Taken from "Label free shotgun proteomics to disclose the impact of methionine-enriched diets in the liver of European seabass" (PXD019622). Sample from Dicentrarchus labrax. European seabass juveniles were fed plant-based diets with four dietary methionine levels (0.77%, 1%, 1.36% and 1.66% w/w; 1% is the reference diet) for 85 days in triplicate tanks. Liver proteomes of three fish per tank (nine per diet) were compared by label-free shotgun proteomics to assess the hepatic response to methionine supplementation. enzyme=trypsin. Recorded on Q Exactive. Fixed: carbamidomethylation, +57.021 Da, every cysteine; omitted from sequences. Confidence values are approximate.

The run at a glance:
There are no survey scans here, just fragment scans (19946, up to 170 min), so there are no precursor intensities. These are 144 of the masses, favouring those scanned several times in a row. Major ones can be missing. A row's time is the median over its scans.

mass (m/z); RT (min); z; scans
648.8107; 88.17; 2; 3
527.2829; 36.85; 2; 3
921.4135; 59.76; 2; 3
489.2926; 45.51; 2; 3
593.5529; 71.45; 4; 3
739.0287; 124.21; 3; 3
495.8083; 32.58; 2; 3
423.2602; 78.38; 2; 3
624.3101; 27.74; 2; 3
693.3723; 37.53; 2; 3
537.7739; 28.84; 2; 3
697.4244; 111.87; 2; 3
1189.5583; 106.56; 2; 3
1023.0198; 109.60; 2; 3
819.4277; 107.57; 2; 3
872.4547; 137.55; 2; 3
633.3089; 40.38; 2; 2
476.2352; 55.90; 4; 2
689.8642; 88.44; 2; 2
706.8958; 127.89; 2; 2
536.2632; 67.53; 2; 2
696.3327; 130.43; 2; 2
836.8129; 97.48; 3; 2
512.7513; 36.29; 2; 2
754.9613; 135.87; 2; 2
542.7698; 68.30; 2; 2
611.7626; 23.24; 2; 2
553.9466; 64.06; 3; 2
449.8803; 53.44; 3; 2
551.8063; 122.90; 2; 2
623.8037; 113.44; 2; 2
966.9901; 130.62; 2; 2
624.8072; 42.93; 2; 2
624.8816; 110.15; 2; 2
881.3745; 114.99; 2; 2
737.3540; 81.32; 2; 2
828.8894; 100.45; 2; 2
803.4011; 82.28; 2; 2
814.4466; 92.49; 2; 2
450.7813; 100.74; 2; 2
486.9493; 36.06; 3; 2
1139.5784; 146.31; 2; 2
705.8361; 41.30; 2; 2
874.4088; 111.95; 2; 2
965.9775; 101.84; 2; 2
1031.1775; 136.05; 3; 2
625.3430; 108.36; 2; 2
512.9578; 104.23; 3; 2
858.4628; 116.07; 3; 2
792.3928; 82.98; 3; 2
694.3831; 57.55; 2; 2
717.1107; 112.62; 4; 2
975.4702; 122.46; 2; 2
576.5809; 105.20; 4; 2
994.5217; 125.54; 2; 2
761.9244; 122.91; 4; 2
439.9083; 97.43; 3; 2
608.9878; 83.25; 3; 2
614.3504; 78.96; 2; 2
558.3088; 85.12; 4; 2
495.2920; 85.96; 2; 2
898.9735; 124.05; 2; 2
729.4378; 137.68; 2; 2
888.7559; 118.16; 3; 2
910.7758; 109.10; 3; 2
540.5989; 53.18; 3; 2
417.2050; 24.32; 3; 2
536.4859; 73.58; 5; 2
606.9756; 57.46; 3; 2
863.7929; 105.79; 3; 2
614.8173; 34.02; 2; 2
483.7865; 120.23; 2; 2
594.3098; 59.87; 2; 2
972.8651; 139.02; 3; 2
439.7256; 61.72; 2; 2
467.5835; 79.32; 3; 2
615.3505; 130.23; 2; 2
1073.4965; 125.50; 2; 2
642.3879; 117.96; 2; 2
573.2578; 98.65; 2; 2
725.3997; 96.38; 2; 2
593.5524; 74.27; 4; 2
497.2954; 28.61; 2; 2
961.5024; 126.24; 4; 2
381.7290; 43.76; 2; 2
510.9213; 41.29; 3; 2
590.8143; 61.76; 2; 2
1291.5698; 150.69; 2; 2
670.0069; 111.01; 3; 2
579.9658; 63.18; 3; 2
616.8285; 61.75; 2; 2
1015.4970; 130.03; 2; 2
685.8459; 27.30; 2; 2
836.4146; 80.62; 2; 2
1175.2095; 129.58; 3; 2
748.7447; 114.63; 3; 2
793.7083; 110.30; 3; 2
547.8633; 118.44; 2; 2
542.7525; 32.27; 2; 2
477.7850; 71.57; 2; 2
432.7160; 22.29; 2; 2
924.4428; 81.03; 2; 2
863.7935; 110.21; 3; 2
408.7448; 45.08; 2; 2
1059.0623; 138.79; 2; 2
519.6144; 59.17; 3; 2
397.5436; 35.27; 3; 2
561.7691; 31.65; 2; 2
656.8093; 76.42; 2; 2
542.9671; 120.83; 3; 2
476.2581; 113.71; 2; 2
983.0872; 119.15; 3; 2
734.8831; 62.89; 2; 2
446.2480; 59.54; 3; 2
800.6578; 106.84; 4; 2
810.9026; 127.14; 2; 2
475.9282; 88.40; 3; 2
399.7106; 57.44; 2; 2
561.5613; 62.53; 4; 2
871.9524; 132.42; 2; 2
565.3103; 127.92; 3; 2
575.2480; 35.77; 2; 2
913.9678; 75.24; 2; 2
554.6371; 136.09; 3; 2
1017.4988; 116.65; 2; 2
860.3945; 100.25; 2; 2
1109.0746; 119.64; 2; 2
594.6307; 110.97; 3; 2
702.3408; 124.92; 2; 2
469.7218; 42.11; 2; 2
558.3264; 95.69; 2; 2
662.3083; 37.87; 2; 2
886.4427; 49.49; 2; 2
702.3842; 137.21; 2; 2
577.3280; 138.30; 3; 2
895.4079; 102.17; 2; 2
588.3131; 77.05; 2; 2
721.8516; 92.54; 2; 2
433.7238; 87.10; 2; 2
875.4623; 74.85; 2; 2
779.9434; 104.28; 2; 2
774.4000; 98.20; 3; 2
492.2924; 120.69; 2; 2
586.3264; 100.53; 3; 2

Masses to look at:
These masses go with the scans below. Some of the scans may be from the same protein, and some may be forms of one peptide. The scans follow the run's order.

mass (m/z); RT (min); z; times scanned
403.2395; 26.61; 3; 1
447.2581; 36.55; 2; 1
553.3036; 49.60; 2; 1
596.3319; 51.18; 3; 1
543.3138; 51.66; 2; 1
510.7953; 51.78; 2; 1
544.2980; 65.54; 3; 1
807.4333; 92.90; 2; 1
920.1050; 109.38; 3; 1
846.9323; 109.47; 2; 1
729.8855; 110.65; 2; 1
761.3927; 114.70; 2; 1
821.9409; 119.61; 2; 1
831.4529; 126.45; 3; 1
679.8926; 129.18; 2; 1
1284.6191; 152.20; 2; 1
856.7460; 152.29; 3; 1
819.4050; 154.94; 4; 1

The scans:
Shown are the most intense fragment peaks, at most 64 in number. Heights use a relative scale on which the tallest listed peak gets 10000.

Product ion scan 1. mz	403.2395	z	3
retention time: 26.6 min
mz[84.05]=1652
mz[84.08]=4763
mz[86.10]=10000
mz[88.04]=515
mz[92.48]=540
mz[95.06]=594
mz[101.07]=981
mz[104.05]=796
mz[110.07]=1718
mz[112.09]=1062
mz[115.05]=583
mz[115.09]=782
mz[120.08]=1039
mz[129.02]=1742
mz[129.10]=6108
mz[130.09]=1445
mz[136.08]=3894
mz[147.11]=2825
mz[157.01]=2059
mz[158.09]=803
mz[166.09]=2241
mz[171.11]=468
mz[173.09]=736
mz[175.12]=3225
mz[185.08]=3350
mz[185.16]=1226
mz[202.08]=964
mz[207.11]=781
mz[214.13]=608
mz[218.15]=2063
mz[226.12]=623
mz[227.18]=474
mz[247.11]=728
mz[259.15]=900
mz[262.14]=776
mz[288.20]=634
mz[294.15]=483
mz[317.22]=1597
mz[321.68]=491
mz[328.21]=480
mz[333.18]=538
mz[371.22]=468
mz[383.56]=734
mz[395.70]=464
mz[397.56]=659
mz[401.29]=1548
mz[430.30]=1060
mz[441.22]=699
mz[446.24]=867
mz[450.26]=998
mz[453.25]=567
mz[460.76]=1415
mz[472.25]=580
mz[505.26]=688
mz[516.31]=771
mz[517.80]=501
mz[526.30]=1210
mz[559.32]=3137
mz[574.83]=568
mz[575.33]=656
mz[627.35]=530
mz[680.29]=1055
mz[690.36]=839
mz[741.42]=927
What each peak is:
175.12: y1
288.20: y2
401.29: y3
516.31: y4
741.42: y6
371.22: y6^2
526.30: y9^2
214.13: b2
460.76: b8^2
158.09: y1-NH3
627.35: y5-NH3
450.26: b4-NH3
395.70: b7-NH3^2
397.56: prec-NH3^3
84.05: immonium Q-NH3
86.10: immonium L/I
88.04: immonium D
101.07: immonium Q
112.09: immonium R-NH3
Call: RGPRPQDLIR
Certainty: confident
Other candidates: nothing close

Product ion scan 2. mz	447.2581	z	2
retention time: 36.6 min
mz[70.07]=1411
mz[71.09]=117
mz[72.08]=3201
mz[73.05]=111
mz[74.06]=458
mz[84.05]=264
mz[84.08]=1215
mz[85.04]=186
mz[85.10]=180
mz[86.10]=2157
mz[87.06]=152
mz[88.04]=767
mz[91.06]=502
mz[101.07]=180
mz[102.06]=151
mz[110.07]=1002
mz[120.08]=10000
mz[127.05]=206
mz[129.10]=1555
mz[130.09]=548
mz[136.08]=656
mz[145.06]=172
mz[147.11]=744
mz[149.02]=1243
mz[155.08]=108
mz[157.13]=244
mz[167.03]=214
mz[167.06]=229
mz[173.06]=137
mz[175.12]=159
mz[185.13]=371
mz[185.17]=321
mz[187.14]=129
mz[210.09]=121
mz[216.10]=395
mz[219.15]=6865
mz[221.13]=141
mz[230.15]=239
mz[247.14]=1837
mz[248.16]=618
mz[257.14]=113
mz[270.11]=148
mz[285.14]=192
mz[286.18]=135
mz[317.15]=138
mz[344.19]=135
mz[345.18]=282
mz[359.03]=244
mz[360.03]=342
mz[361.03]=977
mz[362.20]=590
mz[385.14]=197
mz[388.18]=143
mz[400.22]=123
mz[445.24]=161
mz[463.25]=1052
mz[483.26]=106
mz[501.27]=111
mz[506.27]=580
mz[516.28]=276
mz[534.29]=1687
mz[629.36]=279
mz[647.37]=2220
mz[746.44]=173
What each peak is:
147.11: y1
248.16: y2
362.20: y3
463.25: y4
534.29: y5
647.37: y6
746.44: y7
247.14: b2
129.10: y1-H2O
130.09: y1-NH3
230.15: y2-H2O
344.19: y3-H2O
345.18: y3-NH3
445.24: y4-H2O
516.28: y5-H2O
629.36: y6-H2O
219.15: a2
157.13: internal-IA-CO
185.13: internal-IA
216.10: internal-TN
286.18: internal-IAT
317.15: internal-TNT
388.18: internal-ATNT
400.22: internal-IATN
72.08: immonium V
74.06: immonium T
84.08: immonium K-NH3
86.10: immonium L/I
87.06: immonium N
120.08: immonium F
Call: FVIATNTK
Certainty: confident
Other candidates: nothing close

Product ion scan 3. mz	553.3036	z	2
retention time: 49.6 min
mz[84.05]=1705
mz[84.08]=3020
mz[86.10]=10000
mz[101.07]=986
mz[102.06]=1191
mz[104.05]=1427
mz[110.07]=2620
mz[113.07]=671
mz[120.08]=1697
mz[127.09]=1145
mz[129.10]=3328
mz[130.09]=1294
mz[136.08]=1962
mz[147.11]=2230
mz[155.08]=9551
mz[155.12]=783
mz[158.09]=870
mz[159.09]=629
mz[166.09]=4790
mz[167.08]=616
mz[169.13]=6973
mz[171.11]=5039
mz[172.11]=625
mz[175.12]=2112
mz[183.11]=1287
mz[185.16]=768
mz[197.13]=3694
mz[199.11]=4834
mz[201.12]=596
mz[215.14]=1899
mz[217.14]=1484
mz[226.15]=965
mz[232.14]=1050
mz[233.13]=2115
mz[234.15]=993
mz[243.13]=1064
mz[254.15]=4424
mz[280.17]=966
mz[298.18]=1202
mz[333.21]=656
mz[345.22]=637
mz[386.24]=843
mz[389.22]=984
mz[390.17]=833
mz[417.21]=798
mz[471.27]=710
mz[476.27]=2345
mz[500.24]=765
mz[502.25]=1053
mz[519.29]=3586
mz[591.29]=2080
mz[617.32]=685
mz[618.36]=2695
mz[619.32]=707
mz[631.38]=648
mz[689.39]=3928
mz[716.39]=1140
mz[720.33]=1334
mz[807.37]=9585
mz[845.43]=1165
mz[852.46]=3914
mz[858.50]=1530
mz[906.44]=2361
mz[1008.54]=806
What each peak is: no assignments
Call: unidentified
Seems to contain ions of: TPVSEDMLGR (2+), giving y1 175.12, b2 199.11, y2 232.14, b3 298.18, y3 345.22, y4 476.27, y5 591.29, y6 720.33, y7 807.37, y8 906.44

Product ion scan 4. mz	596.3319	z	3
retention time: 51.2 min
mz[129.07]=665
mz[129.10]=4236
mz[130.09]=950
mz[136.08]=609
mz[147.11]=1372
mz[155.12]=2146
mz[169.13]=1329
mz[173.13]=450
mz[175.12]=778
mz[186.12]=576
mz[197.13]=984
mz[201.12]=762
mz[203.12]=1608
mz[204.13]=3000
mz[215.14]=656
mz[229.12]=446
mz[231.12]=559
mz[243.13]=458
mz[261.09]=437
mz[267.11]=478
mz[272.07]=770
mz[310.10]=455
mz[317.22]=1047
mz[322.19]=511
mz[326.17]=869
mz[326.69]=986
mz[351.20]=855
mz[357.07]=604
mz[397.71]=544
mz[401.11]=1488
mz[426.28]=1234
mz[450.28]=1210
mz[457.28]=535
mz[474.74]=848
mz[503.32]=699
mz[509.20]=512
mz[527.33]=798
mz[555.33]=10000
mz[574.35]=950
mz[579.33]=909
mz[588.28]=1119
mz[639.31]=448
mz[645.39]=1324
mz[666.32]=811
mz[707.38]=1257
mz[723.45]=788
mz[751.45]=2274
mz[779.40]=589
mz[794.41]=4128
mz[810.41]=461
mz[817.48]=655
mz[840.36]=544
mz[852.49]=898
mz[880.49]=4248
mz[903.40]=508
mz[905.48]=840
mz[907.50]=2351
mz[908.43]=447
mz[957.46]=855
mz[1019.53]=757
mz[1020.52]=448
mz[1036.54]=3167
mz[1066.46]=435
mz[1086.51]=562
What each peak is:
147.11: y1
450.28: y3
579.33: y4
707.38: y5
794.41: y6
397.71: y6^2
907.50: y7
1036.54: y8
426.28: b4
555.33: b5
326.69: b6^2
751.45: b7
880.49: b8
129.10: y1-H2O
130.09: y1-NH3
527.33: a5
723.45: a7
852.49: a8
169.13: internal-PV-CO
173.13: internal-LS-CO
197.13: internal-PV
201.12: internal-LS
215.14: internal-EL-CO
229.12: internal-VE
243.13: internal-EL
326.17: internal-EPV
Call: RVVAEPVELSQEFRK
Certainty: confident
Other candidates: nothing close

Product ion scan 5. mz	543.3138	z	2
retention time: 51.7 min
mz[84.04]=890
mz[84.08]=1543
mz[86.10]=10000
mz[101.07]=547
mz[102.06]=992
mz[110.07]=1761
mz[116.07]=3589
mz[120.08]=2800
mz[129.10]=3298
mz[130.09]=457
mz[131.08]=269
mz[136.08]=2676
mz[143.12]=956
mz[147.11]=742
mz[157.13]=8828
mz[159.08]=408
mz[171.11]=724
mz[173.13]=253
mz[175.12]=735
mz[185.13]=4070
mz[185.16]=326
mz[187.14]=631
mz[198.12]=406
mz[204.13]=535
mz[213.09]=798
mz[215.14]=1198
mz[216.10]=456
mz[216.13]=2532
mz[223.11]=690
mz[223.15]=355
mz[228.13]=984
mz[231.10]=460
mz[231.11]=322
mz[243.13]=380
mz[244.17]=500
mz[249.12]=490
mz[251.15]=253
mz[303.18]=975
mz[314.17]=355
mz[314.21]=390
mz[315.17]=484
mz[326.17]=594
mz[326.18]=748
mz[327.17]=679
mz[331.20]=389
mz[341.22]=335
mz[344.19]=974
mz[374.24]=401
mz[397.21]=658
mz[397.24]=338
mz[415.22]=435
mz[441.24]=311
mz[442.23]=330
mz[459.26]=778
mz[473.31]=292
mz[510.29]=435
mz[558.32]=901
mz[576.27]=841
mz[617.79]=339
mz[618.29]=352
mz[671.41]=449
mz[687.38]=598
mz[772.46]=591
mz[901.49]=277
What each peak is:
116.07: y1
244.17: y2
331.20: y3
459.26: y4
558.32: y5
671.41: y6
772.46: y7
901.49: y8
185.13: b2
314.17: b3
415.22: b4
441.24: y4-H2O
442.23: y4-NH3
397.21: b4-H2O
510.29: b5-H2O
157.13: a2
187.14: internal-TL-CO
198.12: internal-SK-H2O
213.09: internal-ET-H2O
215.14: internal-TL
216.10: internal-QS
216.13: internal-SK
228.13: internal-VQ
231.10: internal-ET
243.13: internal-LE
314.21: internal-TLV
315.17: internal-VQS
326.18: internal-QSK-H2O
341.22: internal-LVQ
344.19: internal-QSK
84.04: immonium E-H2O
84.08: immonium K-NH3
86.10: immonium L/I
101.07: immonium Q
102.06: immonium E
Call: ALETLVQSKP
Certainty: confident
Other candidates: nothing close

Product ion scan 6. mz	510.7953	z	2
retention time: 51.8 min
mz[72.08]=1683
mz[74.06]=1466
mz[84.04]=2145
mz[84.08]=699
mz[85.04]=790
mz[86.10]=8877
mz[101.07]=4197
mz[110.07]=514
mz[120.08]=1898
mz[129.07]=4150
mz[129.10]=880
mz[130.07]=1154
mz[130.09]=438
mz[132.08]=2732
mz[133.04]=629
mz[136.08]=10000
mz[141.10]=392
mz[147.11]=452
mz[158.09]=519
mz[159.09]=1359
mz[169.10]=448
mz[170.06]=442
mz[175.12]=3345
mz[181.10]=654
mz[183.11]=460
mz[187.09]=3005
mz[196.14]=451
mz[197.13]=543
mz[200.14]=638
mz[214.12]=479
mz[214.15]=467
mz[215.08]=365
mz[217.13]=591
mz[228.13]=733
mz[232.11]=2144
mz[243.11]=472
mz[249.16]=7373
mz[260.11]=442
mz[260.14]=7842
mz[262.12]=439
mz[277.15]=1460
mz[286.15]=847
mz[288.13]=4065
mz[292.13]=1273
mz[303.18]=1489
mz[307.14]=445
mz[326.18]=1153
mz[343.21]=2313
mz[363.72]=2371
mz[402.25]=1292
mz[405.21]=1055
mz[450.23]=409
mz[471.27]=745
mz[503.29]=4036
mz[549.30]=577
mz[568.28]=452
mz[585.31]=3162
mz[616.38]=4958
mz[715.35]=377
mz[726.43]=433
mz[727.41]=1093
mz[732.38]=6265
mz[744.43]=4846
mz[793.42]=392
What each peak is:
175.12: y1
303.18: y2
402.25: y3
503.29: y4
616.38: y5
744.43: y6
277.15: b2
405.21: b3
158.09: y1-NH3
286.15: y2-NH3
726.43: y6-H2O
727.41: y6-NH3
363.72: y6-H2O^2
249.16: a2
200.14: internal-VQ-CO
228.13: internal-VQ
292.13: internal-YQ
72.08: immonium V
74.06: immonium T
84.04: immonium Q-NH3
86.10: immonium L/I
101.07: immonium Q
136.08: immonium Y
Call: LYQLTVQR
Certainty: confident
Other candidates: nothing close

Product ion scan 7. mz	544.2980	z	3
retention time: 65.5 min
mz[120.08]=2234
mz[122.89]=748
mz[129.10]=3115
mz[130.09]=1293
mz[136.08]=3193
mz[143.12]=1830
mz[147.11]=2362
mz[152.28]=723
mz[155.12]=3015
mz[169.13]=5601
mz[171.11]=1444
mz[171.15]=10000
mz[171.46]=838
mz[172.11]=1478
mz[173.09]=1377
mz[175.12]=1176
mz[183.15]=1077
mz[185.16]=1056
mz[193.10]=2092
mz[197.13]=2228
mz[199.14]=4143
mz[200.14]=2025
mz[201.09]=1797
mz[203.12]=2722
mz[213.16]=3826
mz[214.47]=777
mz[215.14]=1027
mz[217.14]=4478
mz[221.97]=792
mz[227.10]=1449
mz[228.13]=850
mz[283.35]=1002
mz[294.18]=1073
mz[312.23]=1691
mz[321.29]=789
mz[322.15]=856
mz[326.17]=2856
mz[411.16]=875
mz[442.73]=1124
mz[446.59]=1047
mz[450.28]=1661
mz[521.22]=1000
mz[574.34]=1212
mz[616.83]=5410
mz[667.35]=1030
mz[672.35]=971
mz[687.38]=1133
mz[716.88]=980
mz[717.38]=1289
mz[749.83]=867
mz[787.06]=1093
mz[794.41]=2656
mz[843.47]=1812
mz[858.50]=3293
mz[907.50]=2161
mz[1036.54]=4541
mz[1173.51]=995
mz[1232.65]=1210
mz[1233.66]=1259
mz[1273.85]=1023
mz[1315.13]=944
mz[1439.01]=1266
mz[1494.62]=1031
Against scan 4, the neutral mass is about 156.10 Da lighter. Shared peaks include that scan's y1, y3, y6, y7 and y8.
What each peak is:
147.11: y1
450.28: y3
794.41: y6
907.50: y7
1036.54: y8
1232.65: y10
616.83: y10^2
716.88: y12^2
199.14: b2
129.10: y1-H2O
130.09: y1-NH3
672.35: y11-H2O^2
171.15: a2
326.17: internal-EPV
120.08: immonium F
717.38: y12^2 M+1
1233.66: y10 M+1
Call: VVAEPVELSQEFRK
Certainty: confident
Other candidates: nothing close

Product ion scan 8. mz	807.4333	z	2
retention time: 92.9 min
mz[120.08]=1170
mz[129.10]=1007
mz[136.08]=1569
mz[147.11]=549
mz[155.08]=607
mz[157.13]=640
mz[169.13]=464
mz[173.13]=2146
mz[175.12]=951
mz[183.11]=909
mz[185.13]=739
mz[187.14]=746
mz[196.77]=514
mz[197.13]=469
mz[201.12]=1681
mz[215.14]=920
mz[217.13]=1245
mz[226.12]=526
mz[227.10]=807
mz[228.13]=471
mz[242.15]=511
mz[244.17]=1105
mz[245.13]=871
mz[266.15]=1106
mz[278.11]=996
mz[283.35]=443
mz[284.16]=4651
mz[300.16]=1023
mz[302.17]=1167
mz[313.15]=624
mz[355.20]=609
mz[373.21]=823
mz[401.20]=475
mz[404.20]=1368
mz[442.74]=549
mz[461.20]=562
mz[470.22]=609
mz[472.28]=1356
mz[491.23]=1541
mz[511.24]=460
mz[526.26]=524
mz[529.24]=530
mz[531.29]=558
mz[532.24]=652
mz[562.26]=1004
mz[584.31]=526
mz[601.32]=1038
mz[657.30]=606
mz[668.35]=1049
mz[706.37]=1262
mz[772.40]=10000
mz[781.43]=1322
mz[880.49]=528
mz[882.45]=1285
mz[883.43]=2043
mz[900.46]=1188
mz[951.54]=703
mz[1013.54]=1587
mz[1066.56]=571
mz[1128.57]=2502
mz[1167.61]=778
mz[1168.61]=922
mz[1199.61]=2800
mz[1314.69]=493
What each peak is:
147.11: y1
244.17: y2
404.20: y3
491.23: y4
562.26: y5
772.40: y7
900.46: y8
1013.54: y9
1128.57: y10
1199.61: y11
201.12: b2
302.17: b3
601.32: b6
129.10: y1-H2O
882.45: y8-H2O
883.43: y8-NH3
183.11: b2-H2O
284.16: b3-H2O
173.13: a2
157.13: internal-LA-CO
185.13: internal-LA
187.14: internal-TL-CO
197.13: internal-TL-H2O
215.14: internal-TL
226.12: internal-QP
242.15: internal-LQ
300.16: internal-LAD
373.21: internal-STLA
401.20: internal-TLAD
529.24: internal-PLASC
Call: ISTLADLQPLASCPK
Certainty: confident
Other candidates: nothing close

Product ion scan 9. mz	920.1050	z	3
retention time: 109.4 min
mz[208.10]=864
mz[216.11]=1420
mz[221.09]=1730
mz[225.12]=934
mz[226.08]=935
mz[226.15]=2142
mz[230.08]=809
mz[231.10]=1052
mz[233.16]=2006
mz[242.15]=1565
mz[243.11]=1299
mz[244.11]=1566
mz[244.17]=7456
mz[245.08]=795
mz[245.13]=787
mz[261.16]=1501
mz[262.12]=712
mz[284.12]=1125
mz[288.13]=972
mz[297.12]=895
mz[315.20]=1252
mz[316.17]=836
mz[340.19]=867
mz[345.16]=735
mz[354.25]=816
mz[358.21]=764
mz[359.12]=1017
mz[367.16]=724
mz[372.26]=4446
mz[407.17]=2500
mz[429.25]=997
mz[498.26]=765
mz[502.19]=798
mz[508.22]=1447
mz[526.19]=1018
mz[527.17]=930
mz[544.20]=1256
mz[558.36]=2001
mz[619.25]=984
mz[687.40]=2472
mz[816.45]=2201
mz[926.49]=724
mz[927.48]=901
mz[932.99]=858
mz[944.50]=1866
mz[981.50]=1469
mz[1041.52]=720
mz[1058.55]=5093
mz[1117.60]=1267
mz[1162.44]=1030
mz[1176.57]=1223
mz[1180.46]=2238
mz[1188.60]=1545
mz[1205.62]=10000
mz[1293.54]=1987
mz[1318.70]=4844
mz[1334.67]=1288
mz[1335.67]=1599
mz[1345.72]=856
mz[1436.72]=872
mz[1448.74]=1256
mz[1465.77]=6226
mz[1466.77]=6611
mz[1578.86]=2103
What each peak is:
244.17: y2
372.26: y3
558.36: y5
687.40: y6
816.45: y7
944.50: y8
1058.55: y9
1205.62: y10
1318.70: y11
1465.77: y12
1578.86: y13
1176.57: y20^2
221.09: b2
407.17: b3
508.22: b4
1180.46: b10
1293.54: b11
226.15: y2-H2O
354.25: y3-H2O
926.49: y8-H2O
927.48: y8-NH3
1041.52: y9-NH3
1188.60: y10-NH3
1448.74: y12-NH3
619.25: b5-H2O
1162.44: b10-H2O
216.11: internal-GW-CO
230.08: internal-ND
231.10: internal-TE
233.16: internal-IF-CO
242.15: internal-QI
243.11: internal-NQ
244.11: internal-GW
245.08: internal-DE
261.16: internal-IF
262.12: internal-FN
288.13: internal-WT
315.20: internal-SVK
345.16: internal-GWT
359.12: internal-END
1466.77: y12 M+1
Call: YGWTENDEGQIFIFNQEESVKPK
Certainty: confident
Other candidates: nothing close

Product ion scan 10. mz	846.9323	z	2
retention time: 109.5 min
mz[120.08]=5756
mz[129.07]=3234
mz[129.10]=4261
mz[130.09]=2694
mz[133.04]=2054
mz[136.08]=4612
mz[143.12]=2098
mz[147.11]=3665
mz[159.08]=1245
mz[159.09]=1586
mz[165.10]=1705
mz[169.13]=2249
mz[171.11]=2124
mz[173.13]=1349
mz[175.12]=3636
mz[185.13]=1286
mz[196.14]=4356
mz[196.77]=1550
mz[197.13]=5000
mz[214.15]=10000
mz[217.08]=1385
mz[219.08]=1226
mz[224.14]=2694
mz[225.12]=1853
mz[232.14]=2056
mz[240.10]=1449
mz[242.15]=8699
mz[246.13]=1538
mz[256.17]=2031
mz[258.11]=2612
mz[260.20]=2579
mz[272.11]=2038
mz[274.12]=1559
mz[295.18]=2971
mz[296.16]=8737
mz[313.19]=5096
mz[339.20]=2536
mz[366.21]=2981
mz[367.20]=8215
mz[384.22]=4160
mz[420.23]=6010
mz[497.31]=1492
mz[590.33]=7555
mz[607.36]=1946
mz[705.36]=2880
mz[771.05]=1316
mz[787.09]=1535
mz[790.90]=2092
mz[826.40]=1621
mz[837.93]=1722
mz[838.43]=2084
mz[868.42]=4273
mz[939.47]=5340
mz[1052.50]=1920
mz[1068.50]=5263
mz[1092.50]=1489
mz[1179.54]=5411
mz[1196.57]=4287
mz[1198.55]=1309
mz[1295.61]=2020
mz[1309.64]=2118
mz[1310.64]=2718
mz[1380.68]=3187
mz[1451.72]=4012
What each peak is:
147.11: y1
260.20: y2
420.23: y3
590.33: y5
705.36: y6
868.42: y7
939.47: y8
1068.50: y9
1196.57: y10
1309.64: y11
1380.68: y12
1451.72: y13
242.15: b2
313.19: b3
384.22: b4
497.31: b5
129.10: y1-H2O
130.09: y1-NH3
1179.54: y10-NH3
224.14: b2-H2O
225.12: b2-NH3
295.18: b3-H2O
296.16: b3-NH3
366.21: b4-H2O
367.20: b4-NH3
607.36: b6-H2O
214.15: a2
837.93: prec-H2O^2
838.43: prec-NH3^2
143.12: internal-GL-CO
171.11: internal-GL
185.13: internal-IA
240.10: internal-QE-H2O
246.13: internal-LC-CO
256.17: internal-IAA
258.11: internal-QE
274.12: internal-LC
133.04: immonium C(cam)
136.08: immonium Y
1310.64: y11 M+1
Call: QIAALQEAYDGLCIK
Certainty: confident
Other candidates: nothing close

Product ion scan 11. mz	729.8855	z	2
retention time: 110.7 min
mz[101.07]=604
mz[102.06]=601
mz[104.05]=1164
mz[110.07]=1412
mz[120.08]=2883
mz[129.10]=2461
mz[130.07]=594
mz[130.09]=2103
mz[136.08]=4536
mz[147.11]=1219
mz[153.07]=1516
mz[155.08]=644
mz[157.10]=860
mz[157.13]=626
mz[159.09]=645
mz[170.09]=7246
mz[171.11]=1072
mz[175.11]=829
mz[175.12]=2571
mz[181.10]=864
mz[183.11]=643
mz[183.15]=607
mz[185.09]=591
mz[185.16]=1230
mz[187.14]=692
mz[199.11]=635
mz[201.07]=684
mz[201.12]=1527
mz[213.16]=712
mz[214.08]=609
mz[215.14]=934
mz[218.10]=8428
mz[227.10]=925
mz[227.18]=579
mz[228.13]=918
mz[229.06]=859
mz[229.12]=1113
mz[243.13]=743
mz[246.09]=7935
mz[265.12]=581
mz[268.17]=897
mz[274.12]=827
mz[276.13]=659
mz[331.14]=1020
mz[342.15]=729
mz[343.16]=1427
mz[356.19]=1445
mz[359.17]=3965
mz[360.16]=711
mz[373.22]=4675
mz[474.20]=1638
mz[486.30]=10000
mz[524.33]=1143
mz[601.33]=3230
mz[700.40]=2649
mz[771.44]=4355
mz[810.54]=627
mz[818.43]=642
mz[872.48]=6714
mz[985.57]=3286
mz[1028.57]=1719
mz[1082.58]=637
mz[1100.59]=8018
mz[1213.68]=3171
What each peak is:
175.12: y1
373.22: y3
486.30: y4
601.33: y5
700.40: y6
771.44: y7
872.48: y8
985.57: y9
1100.59: y10
1213.68: y11
246.09: b2
359.17: b3
474.20: b4
356.19: y3-NH3
1082.58: y10-H2O
229.06: b2-NH3
342.15: b3-NH3
218.10: a2
171.11: internal-AV
181.10: internal-PT-H2O
187.14: internal-LT-CO
199.11: internal-PT
201.12: internal-ID-CO
215.14: internal-LT
229.12: internal-ID
360.16: internal-MID
104.05: immonium M
Call: NMIDLTAVDIPTR
Certainty: confident
Other candidates: nothing close

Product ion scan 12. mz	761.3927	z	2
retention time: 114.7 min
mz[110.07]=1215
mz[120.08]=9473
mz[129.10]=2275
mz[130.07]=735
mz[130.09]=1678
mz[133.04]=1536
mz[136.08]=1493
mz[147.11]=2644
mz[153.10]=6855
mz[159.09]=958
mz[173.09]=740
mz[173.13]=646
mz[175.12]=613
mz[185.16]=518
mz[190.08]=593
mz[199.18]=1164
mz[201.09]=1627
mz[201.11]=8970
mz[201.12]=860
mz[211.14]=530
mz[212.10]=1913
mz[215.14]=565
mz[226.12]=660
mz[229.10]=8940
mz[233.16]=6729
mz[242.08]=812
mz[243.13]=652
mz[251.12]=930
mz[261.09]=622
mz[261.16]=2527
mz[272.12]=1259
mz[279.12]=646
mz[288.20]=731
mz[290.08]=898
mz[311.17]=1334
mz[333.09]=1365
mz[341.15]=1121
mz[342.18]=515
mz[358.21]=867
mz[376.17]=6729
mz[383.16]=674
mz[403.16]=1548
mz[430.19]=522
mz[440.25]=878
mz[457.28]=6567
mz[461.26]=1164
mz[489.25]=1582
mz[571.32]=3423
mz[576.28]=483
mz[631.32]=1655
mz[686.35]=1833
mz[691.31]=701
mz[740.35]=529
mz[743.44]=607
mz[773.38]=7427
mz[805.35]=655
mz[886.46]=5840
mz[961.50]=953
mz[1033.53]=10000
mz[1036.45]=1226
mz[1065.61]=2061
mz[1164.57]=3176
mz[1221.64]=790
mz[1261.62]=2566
What each peak is:
147.11: y1
457.28: y4
571.32: y5
686.35: y6
773.38: y7
886.46: y8
1033.53: y9
1164.57: y10
1261.62: y11
631.32: y11^2
261.16: b2
358.21: b3
489.25: b4
129.10: y1-H2O
130.09: y1-NH3
440.25: y4-NH3
233.16: a2
461.26: a4
173.13: internal-LS-CO
201.11: internal-PM-CO
201.12: internal-LS
211.14: internal-LP
212.10: internal-NP
229.10: internal-PM
251.12: internal-MF-CO
279.12: internal-MF
311.17: internal-PNV
342.18: internal-LPM
376.17: internal-PMF
430.19: internal-LSDN
576.28: internal-PMFLS
691.31: internal-PMFLSD
120.08: immonium F
Call: FLPMFLSDNPNVK
Certainty: confident
Other candidates: nothing close

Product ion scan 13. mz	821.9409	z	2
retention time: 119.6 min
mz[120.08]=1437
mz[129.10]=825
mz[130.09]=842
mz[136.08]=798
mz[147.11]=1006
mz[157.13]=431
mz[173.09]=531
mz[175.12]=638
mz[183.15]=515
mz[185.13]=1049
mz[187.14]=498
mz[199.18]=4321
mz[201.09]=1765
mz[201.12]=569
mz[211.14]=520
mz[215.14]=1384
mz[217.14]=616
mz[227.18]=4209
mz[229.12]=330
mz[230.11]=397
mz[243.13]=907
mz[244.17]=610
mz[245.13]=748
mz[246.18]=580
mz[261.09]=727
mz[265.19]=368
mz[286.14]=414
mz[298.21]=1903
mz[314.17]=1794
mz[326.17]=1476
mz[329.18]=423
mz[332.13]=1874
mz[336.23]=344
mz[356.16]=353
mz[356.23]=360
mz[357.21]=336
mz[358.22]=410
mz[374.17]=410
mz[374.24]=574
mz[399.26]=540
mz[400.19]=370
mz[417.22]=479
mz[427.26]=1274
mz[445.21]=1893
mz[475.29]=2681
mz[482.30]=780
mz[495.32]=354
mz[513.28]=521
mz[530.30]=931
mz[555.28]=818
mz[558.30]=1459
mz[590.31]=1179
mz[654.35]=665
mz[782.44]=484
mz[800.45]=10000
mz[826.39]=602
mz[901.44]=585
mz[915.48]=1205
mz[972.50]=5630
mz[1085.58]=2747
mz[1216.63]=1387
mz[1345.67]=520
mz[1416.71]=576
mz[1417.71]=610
What each peak is:
147.11: y1
246.18: y2
374.24: y3
475.29: y4
590.31: y5
800.45: y7
915.48: y8
972.50: y9
1085.58: y10
1216.63: y11
1345.67: y12
1416.71: y13
227.18: b2
298.21: b3
427.26: b4
558.30: b5
129.10: y1-H2O
130.09: y1-NH3
356.23: y3-H2O
357.21: y3-NH3
782.44: y7-H2O
199.18: a2
399.26: a4
530.30: a5
157.13: internal-LA-CO
173.09: internal-AE-CO
183.15: internal-PL-CO
185.13: internal-LA
201.09: internal-AE
201.12: internal-LD-CO
211.14: internal-PL
217.14: internal-ML-CO
229.12: internal-LD
230.11: internal-TQ
245.13: internal-ML
261.09: internal-EM
286.14: internal-LGD
314.17: internal-LAE
326.17: internal-DPL
329.18: internal-TQV
332.13: internal-AEM
356.16: internal-EML-H2O
374.17: internal-EML
445.21: internal-LAEM
555.28: internal-PLDTQ
654.35: internal-PLDTQV
1417.71: y13 M+1
Call: LLAEMLGDPLDTQVK
Certainty: confident
Other candidates: nothing close

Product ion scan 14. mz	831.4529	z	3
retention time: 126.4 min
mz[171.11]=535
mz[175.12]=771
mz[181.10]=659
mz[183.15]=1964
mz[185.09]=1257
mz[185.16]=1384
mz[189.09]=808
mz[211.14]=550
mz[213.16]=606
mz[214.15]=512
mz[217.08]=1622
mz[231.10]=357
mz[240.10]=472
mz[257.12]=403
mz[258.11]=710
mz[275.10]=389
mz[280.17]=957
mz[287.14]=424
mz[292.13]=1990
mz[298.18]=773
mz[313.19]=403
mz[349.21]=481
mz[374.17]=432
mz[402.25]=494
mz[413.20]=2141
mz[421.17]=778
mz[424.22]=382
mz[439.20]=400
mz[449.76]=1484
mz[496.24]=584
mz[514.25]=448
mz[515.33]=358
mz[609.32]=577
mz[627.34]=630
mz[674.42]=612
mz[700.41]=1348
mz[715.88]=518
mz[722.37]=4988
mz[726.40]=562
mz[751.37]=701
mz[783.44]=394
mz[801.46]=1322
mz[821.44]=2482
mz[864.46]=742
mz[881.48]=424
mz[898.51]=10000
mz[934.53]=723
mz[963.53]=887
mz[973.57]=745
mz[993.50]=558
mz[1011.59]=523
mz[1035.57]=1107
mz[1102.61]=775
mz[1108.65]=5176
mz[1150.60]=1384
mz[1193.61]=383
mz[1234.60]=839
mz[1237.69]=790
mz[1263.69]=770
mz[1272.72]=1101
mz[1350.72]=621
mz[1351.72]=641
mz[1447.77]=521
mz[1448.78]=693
What each peak is: no assignments
Call: none found

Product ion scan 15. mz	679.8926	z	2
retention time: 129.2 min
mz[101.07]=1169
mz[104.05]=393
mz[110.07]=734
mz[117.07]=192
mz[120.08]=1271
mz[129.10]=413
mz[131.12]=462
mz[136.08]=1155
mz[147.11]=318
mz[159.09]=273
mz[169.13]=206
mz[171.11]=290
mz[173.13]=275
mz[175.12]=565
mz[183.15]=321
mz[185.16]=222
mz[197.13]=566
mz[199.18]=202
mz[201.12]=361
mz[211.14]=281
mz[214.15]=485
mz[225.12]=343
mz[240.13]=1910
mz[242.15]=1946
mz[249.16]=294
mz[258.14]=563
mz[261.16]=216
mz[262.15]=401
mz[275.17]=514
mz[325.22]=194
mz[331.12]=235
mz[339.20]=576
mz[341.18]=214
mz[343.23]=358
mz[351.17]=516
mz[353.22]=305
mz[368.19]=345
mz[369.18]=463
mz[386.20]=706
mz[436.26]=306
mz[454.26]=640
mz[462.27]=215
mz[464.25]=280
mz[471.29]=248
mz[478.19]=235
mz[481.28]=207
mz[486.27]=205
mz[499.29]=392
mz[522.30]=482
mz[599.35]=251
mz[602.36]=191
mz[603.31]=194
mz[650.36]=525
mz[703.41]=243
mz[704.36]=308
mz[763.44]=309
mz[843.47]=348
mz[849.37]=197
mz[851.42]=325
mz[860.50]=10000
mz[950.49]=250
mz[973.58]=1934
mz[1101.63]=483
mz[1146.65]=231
What each peak is:
175.12: y1
262.15: y2
522.30: y4
650.36: y5
763.44: y6
860.50: y7
973.58: y8
1101.63: y9
258.14: b3
386.20: b4
499.29: b5
843.47: y7-NH3
599.35: y10-NH3^2
240.13: b3-H2O
368.19: b4-H2O
369.18: b4-NH3
481.28: b5-H2O
117.07: a2
471.29: a5
173.13: internal-SL-CO
183.15: internal-LP-CO
201.12: internal-SL
211.14: internal-LP
214.15: internal-LQ-CO
242.15: internal-LQ
339.20: internal-QLP
486.27: internal-PLQF
101.07: immonium Q
120.08: immonium F
Call: GSLQLPLQFLSR
Certainty: confident
Other candidates: nothing close

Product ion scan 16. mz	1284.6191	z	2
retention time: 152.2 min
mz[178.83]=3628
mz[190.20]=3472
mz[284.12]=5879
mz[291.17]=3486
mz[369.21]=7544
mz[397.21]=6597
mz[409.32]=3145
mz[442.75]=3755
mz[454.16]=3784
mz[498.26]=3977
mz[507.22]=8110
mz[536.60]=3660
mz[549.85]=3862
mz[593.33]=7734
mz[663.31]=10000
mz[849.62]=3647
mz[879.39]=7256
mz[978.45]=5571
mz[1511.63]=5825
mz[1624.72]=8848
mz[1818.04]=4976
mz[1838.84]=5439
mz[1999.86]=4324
What each peak is:
507.22: y4
663.31: y6
879.39: y8
978.45: y9
1511.63: y14
1624.72: y15
1838.84: y17
284.12: internal-PDA
397.21: internal-IPDA
498.26: internal-PDALT
Call: YGIPDALTILSEMGEVTDGVMDNK
Certainty: fairly confident
Other candidates: nothing close

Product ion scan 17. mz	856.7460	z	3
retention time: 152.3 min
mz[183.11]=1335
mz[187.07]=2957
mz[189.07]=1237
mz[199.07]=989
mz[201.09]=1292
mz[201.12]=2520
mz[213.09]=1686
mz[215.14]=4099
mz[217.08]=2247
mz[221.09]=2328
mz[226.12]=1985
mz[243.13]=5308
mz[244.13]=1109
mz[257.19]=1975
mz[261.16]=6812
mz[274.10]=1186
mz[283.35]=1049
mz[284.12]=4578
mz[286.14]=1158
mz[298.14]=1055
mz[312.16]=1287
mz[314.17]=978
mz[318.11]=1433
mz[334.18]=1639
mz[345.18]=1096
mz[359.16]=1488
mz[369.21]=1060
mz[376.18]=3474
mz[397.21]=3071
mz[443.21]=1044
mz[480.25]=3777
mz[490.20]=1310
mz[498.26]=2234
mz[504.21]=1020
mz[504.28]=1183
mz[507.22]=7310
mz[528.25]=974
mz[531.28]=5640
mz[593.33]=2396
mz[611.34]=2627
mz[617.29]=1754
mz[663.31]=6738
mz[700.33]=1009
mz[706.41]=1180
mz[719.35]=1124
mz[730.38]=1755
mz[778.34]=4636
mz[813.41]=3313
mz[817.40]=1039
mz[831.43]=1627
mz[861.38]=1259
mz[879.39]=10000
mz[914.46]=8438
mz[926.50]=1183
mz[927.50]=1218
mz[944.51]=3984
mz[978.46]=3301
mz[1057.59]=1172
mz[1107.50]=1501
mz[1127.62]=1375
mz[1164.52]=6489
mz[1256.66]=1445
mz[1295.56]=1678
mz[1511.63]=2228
Same neutral mass as scan 16, at another charge and at about the same time. The peaks in common include that scan's y4, y6, y8, y9 and y14.
What each peak is:
261.16: y2
376.18: y3
507.22: y4
663.31: y6
778.34: y7
879.39: y8
978.46: y9
1107.50: y10
1164.52: y11
1295.56: y12
1511.63: y14
221.09: b2
334.18: b3
617.29: b6
730.38: b7
831.43: b8
944.51: b9
1057.59: b10
244.13: y2-NH3
359.16: y3-NH3
490.20: y4-NH3
861.38: y8-H2O
528.25: b5-H2O
813.41: b8-H2O
926.50: b9-H2O
183.11: internal-LS-H2O
187.07: internal-DA
189.07: internal-MG
199.07: internal-SE-H2O
201.12: internal-LS
213.09: internal-PD
215.14: internal-LT
217.08: internal-SE
274.10: internal-TDG
284.12: internal-PDA
286.14: internal-GEV
318.11: internal-EMG
397.21: internal-IPDA
498.26: internal-PDALT
611.34: internal-PDALTI
927.50: b9-H2O M+1
Call: YGIPDALTILSEMGEVTDGVMDNK
Certainty: confident
Other candidates: nothing close

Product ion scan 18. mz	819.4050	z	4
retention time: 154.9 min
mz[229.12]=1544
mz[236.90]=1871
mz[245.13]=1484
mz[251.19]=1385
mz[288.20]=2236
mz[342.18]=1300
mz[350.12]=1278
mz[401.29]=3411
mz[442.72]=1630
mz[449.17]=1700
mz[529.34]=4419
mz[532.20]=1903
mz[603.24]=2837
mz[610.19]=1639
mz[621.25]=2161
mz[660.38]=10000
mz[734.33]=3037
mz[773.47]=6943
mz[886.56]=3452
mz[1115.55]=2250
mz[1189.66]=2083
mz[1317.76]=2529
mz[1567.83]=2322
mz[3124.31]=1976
What each peak is:
288.20: y2
401.29: y3
529.34: y4
660.38: y5
773.47: y6
886.56: y7
1189.66: y10
1317.76: y11
1567.83: y13
621.25: b6
734.33: b7
532.20: b5-H2O
603.24: b6-H2O
229.12: internal-LD
245.13: internal-IM
449.17: internal-AFDD
Call: TAFDDAIAELDTLSEDSYKDSTLIMQLLR
Certainty: fairly confident
Other candidates: nothing close

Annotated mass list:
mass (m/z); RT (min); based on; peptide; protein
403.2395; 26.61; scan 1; RGPRPQDLIR; srp68
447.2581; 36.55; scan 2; FVIATNTK; Large ribosomal subunit protein eL6 (A0A8C4E4Z1)
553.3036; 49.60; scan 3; not assigned; -
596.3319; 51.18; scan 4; RVVAEPVELSQEFRK; NADH dehydrogenase [ubiquinone] iron-sulfur protein 3, mitochondrial (A0A8P4GGV7)
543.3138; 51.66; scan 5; ALETLVQSKP; ndufa2
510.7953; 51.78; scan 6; LYQLTVQR; Lectin, mannose-binding 2-like b (A0A8P4KPY5)
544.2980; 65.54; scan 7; VVAEPVELSQEFRK; NADH dehydrogenase [ubiquinone] iron-sulfur protein 3, mitochondrial (A0A8P4GGV7)
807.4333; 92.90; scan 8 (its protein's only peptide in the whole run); ISTLADLQPLASCPK; rabggta (rests on one peptide)
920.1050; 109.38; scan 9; YGWTENDEGQIFIFNQEESVKPK; EIF3K
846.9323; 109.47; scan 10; QIAALQEAYDGLCIK; atg7
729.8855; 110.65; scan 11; NMIDLTAVDIPTR; NADH dehydrogenase [ubiquinone] iron-sulfur protein 3, mitochondrial (A0A8P4GGV7)
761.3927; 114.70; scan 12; FLPMFLSDNPNVK; npc1
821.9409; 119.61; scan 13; LLAEMLGDPLDTQVK; EIF3K
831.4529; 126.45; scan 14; not assigned; -
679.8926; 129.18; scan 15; GSLQLPLQFLSR; npc1
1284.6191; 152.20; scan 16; YGIPDALTILSEMGEVTDGVMDNK; ccdc47
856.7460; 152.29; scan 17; YGIPDALTILSEMGEVTDGVMDNK; ccdc47
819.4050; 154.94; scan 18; TAFDDAIAELDTLSEDSYKDSTLIMQLLR; 14-3-3 domain-containing protein (A0A8P4G6V3)

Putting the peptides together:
- Scans 4, 7 and 11: 3 peptides of NADH dehydrogenase [ubiquinone] iron-sulfur protein 3, mitochondrial (A0A8P4GGV7). These scans cover residues 105-117 and 213-227 of its 286 residues.
- Scans 9 and 13: 2 peptides of Eukaryotic translation initiation factor 3 subunit K (EIF3K, A0A8P4KAG6). These scans cover residues 159-173 and 179-201 of its 220 residues.
- Scans 12 and 15: 2 peptides of Niemann-Pick disease, type C1 (npc1, A0A8C4F5D4). These scans cover residues 94-105 and 998-1010 of its 1272 residues.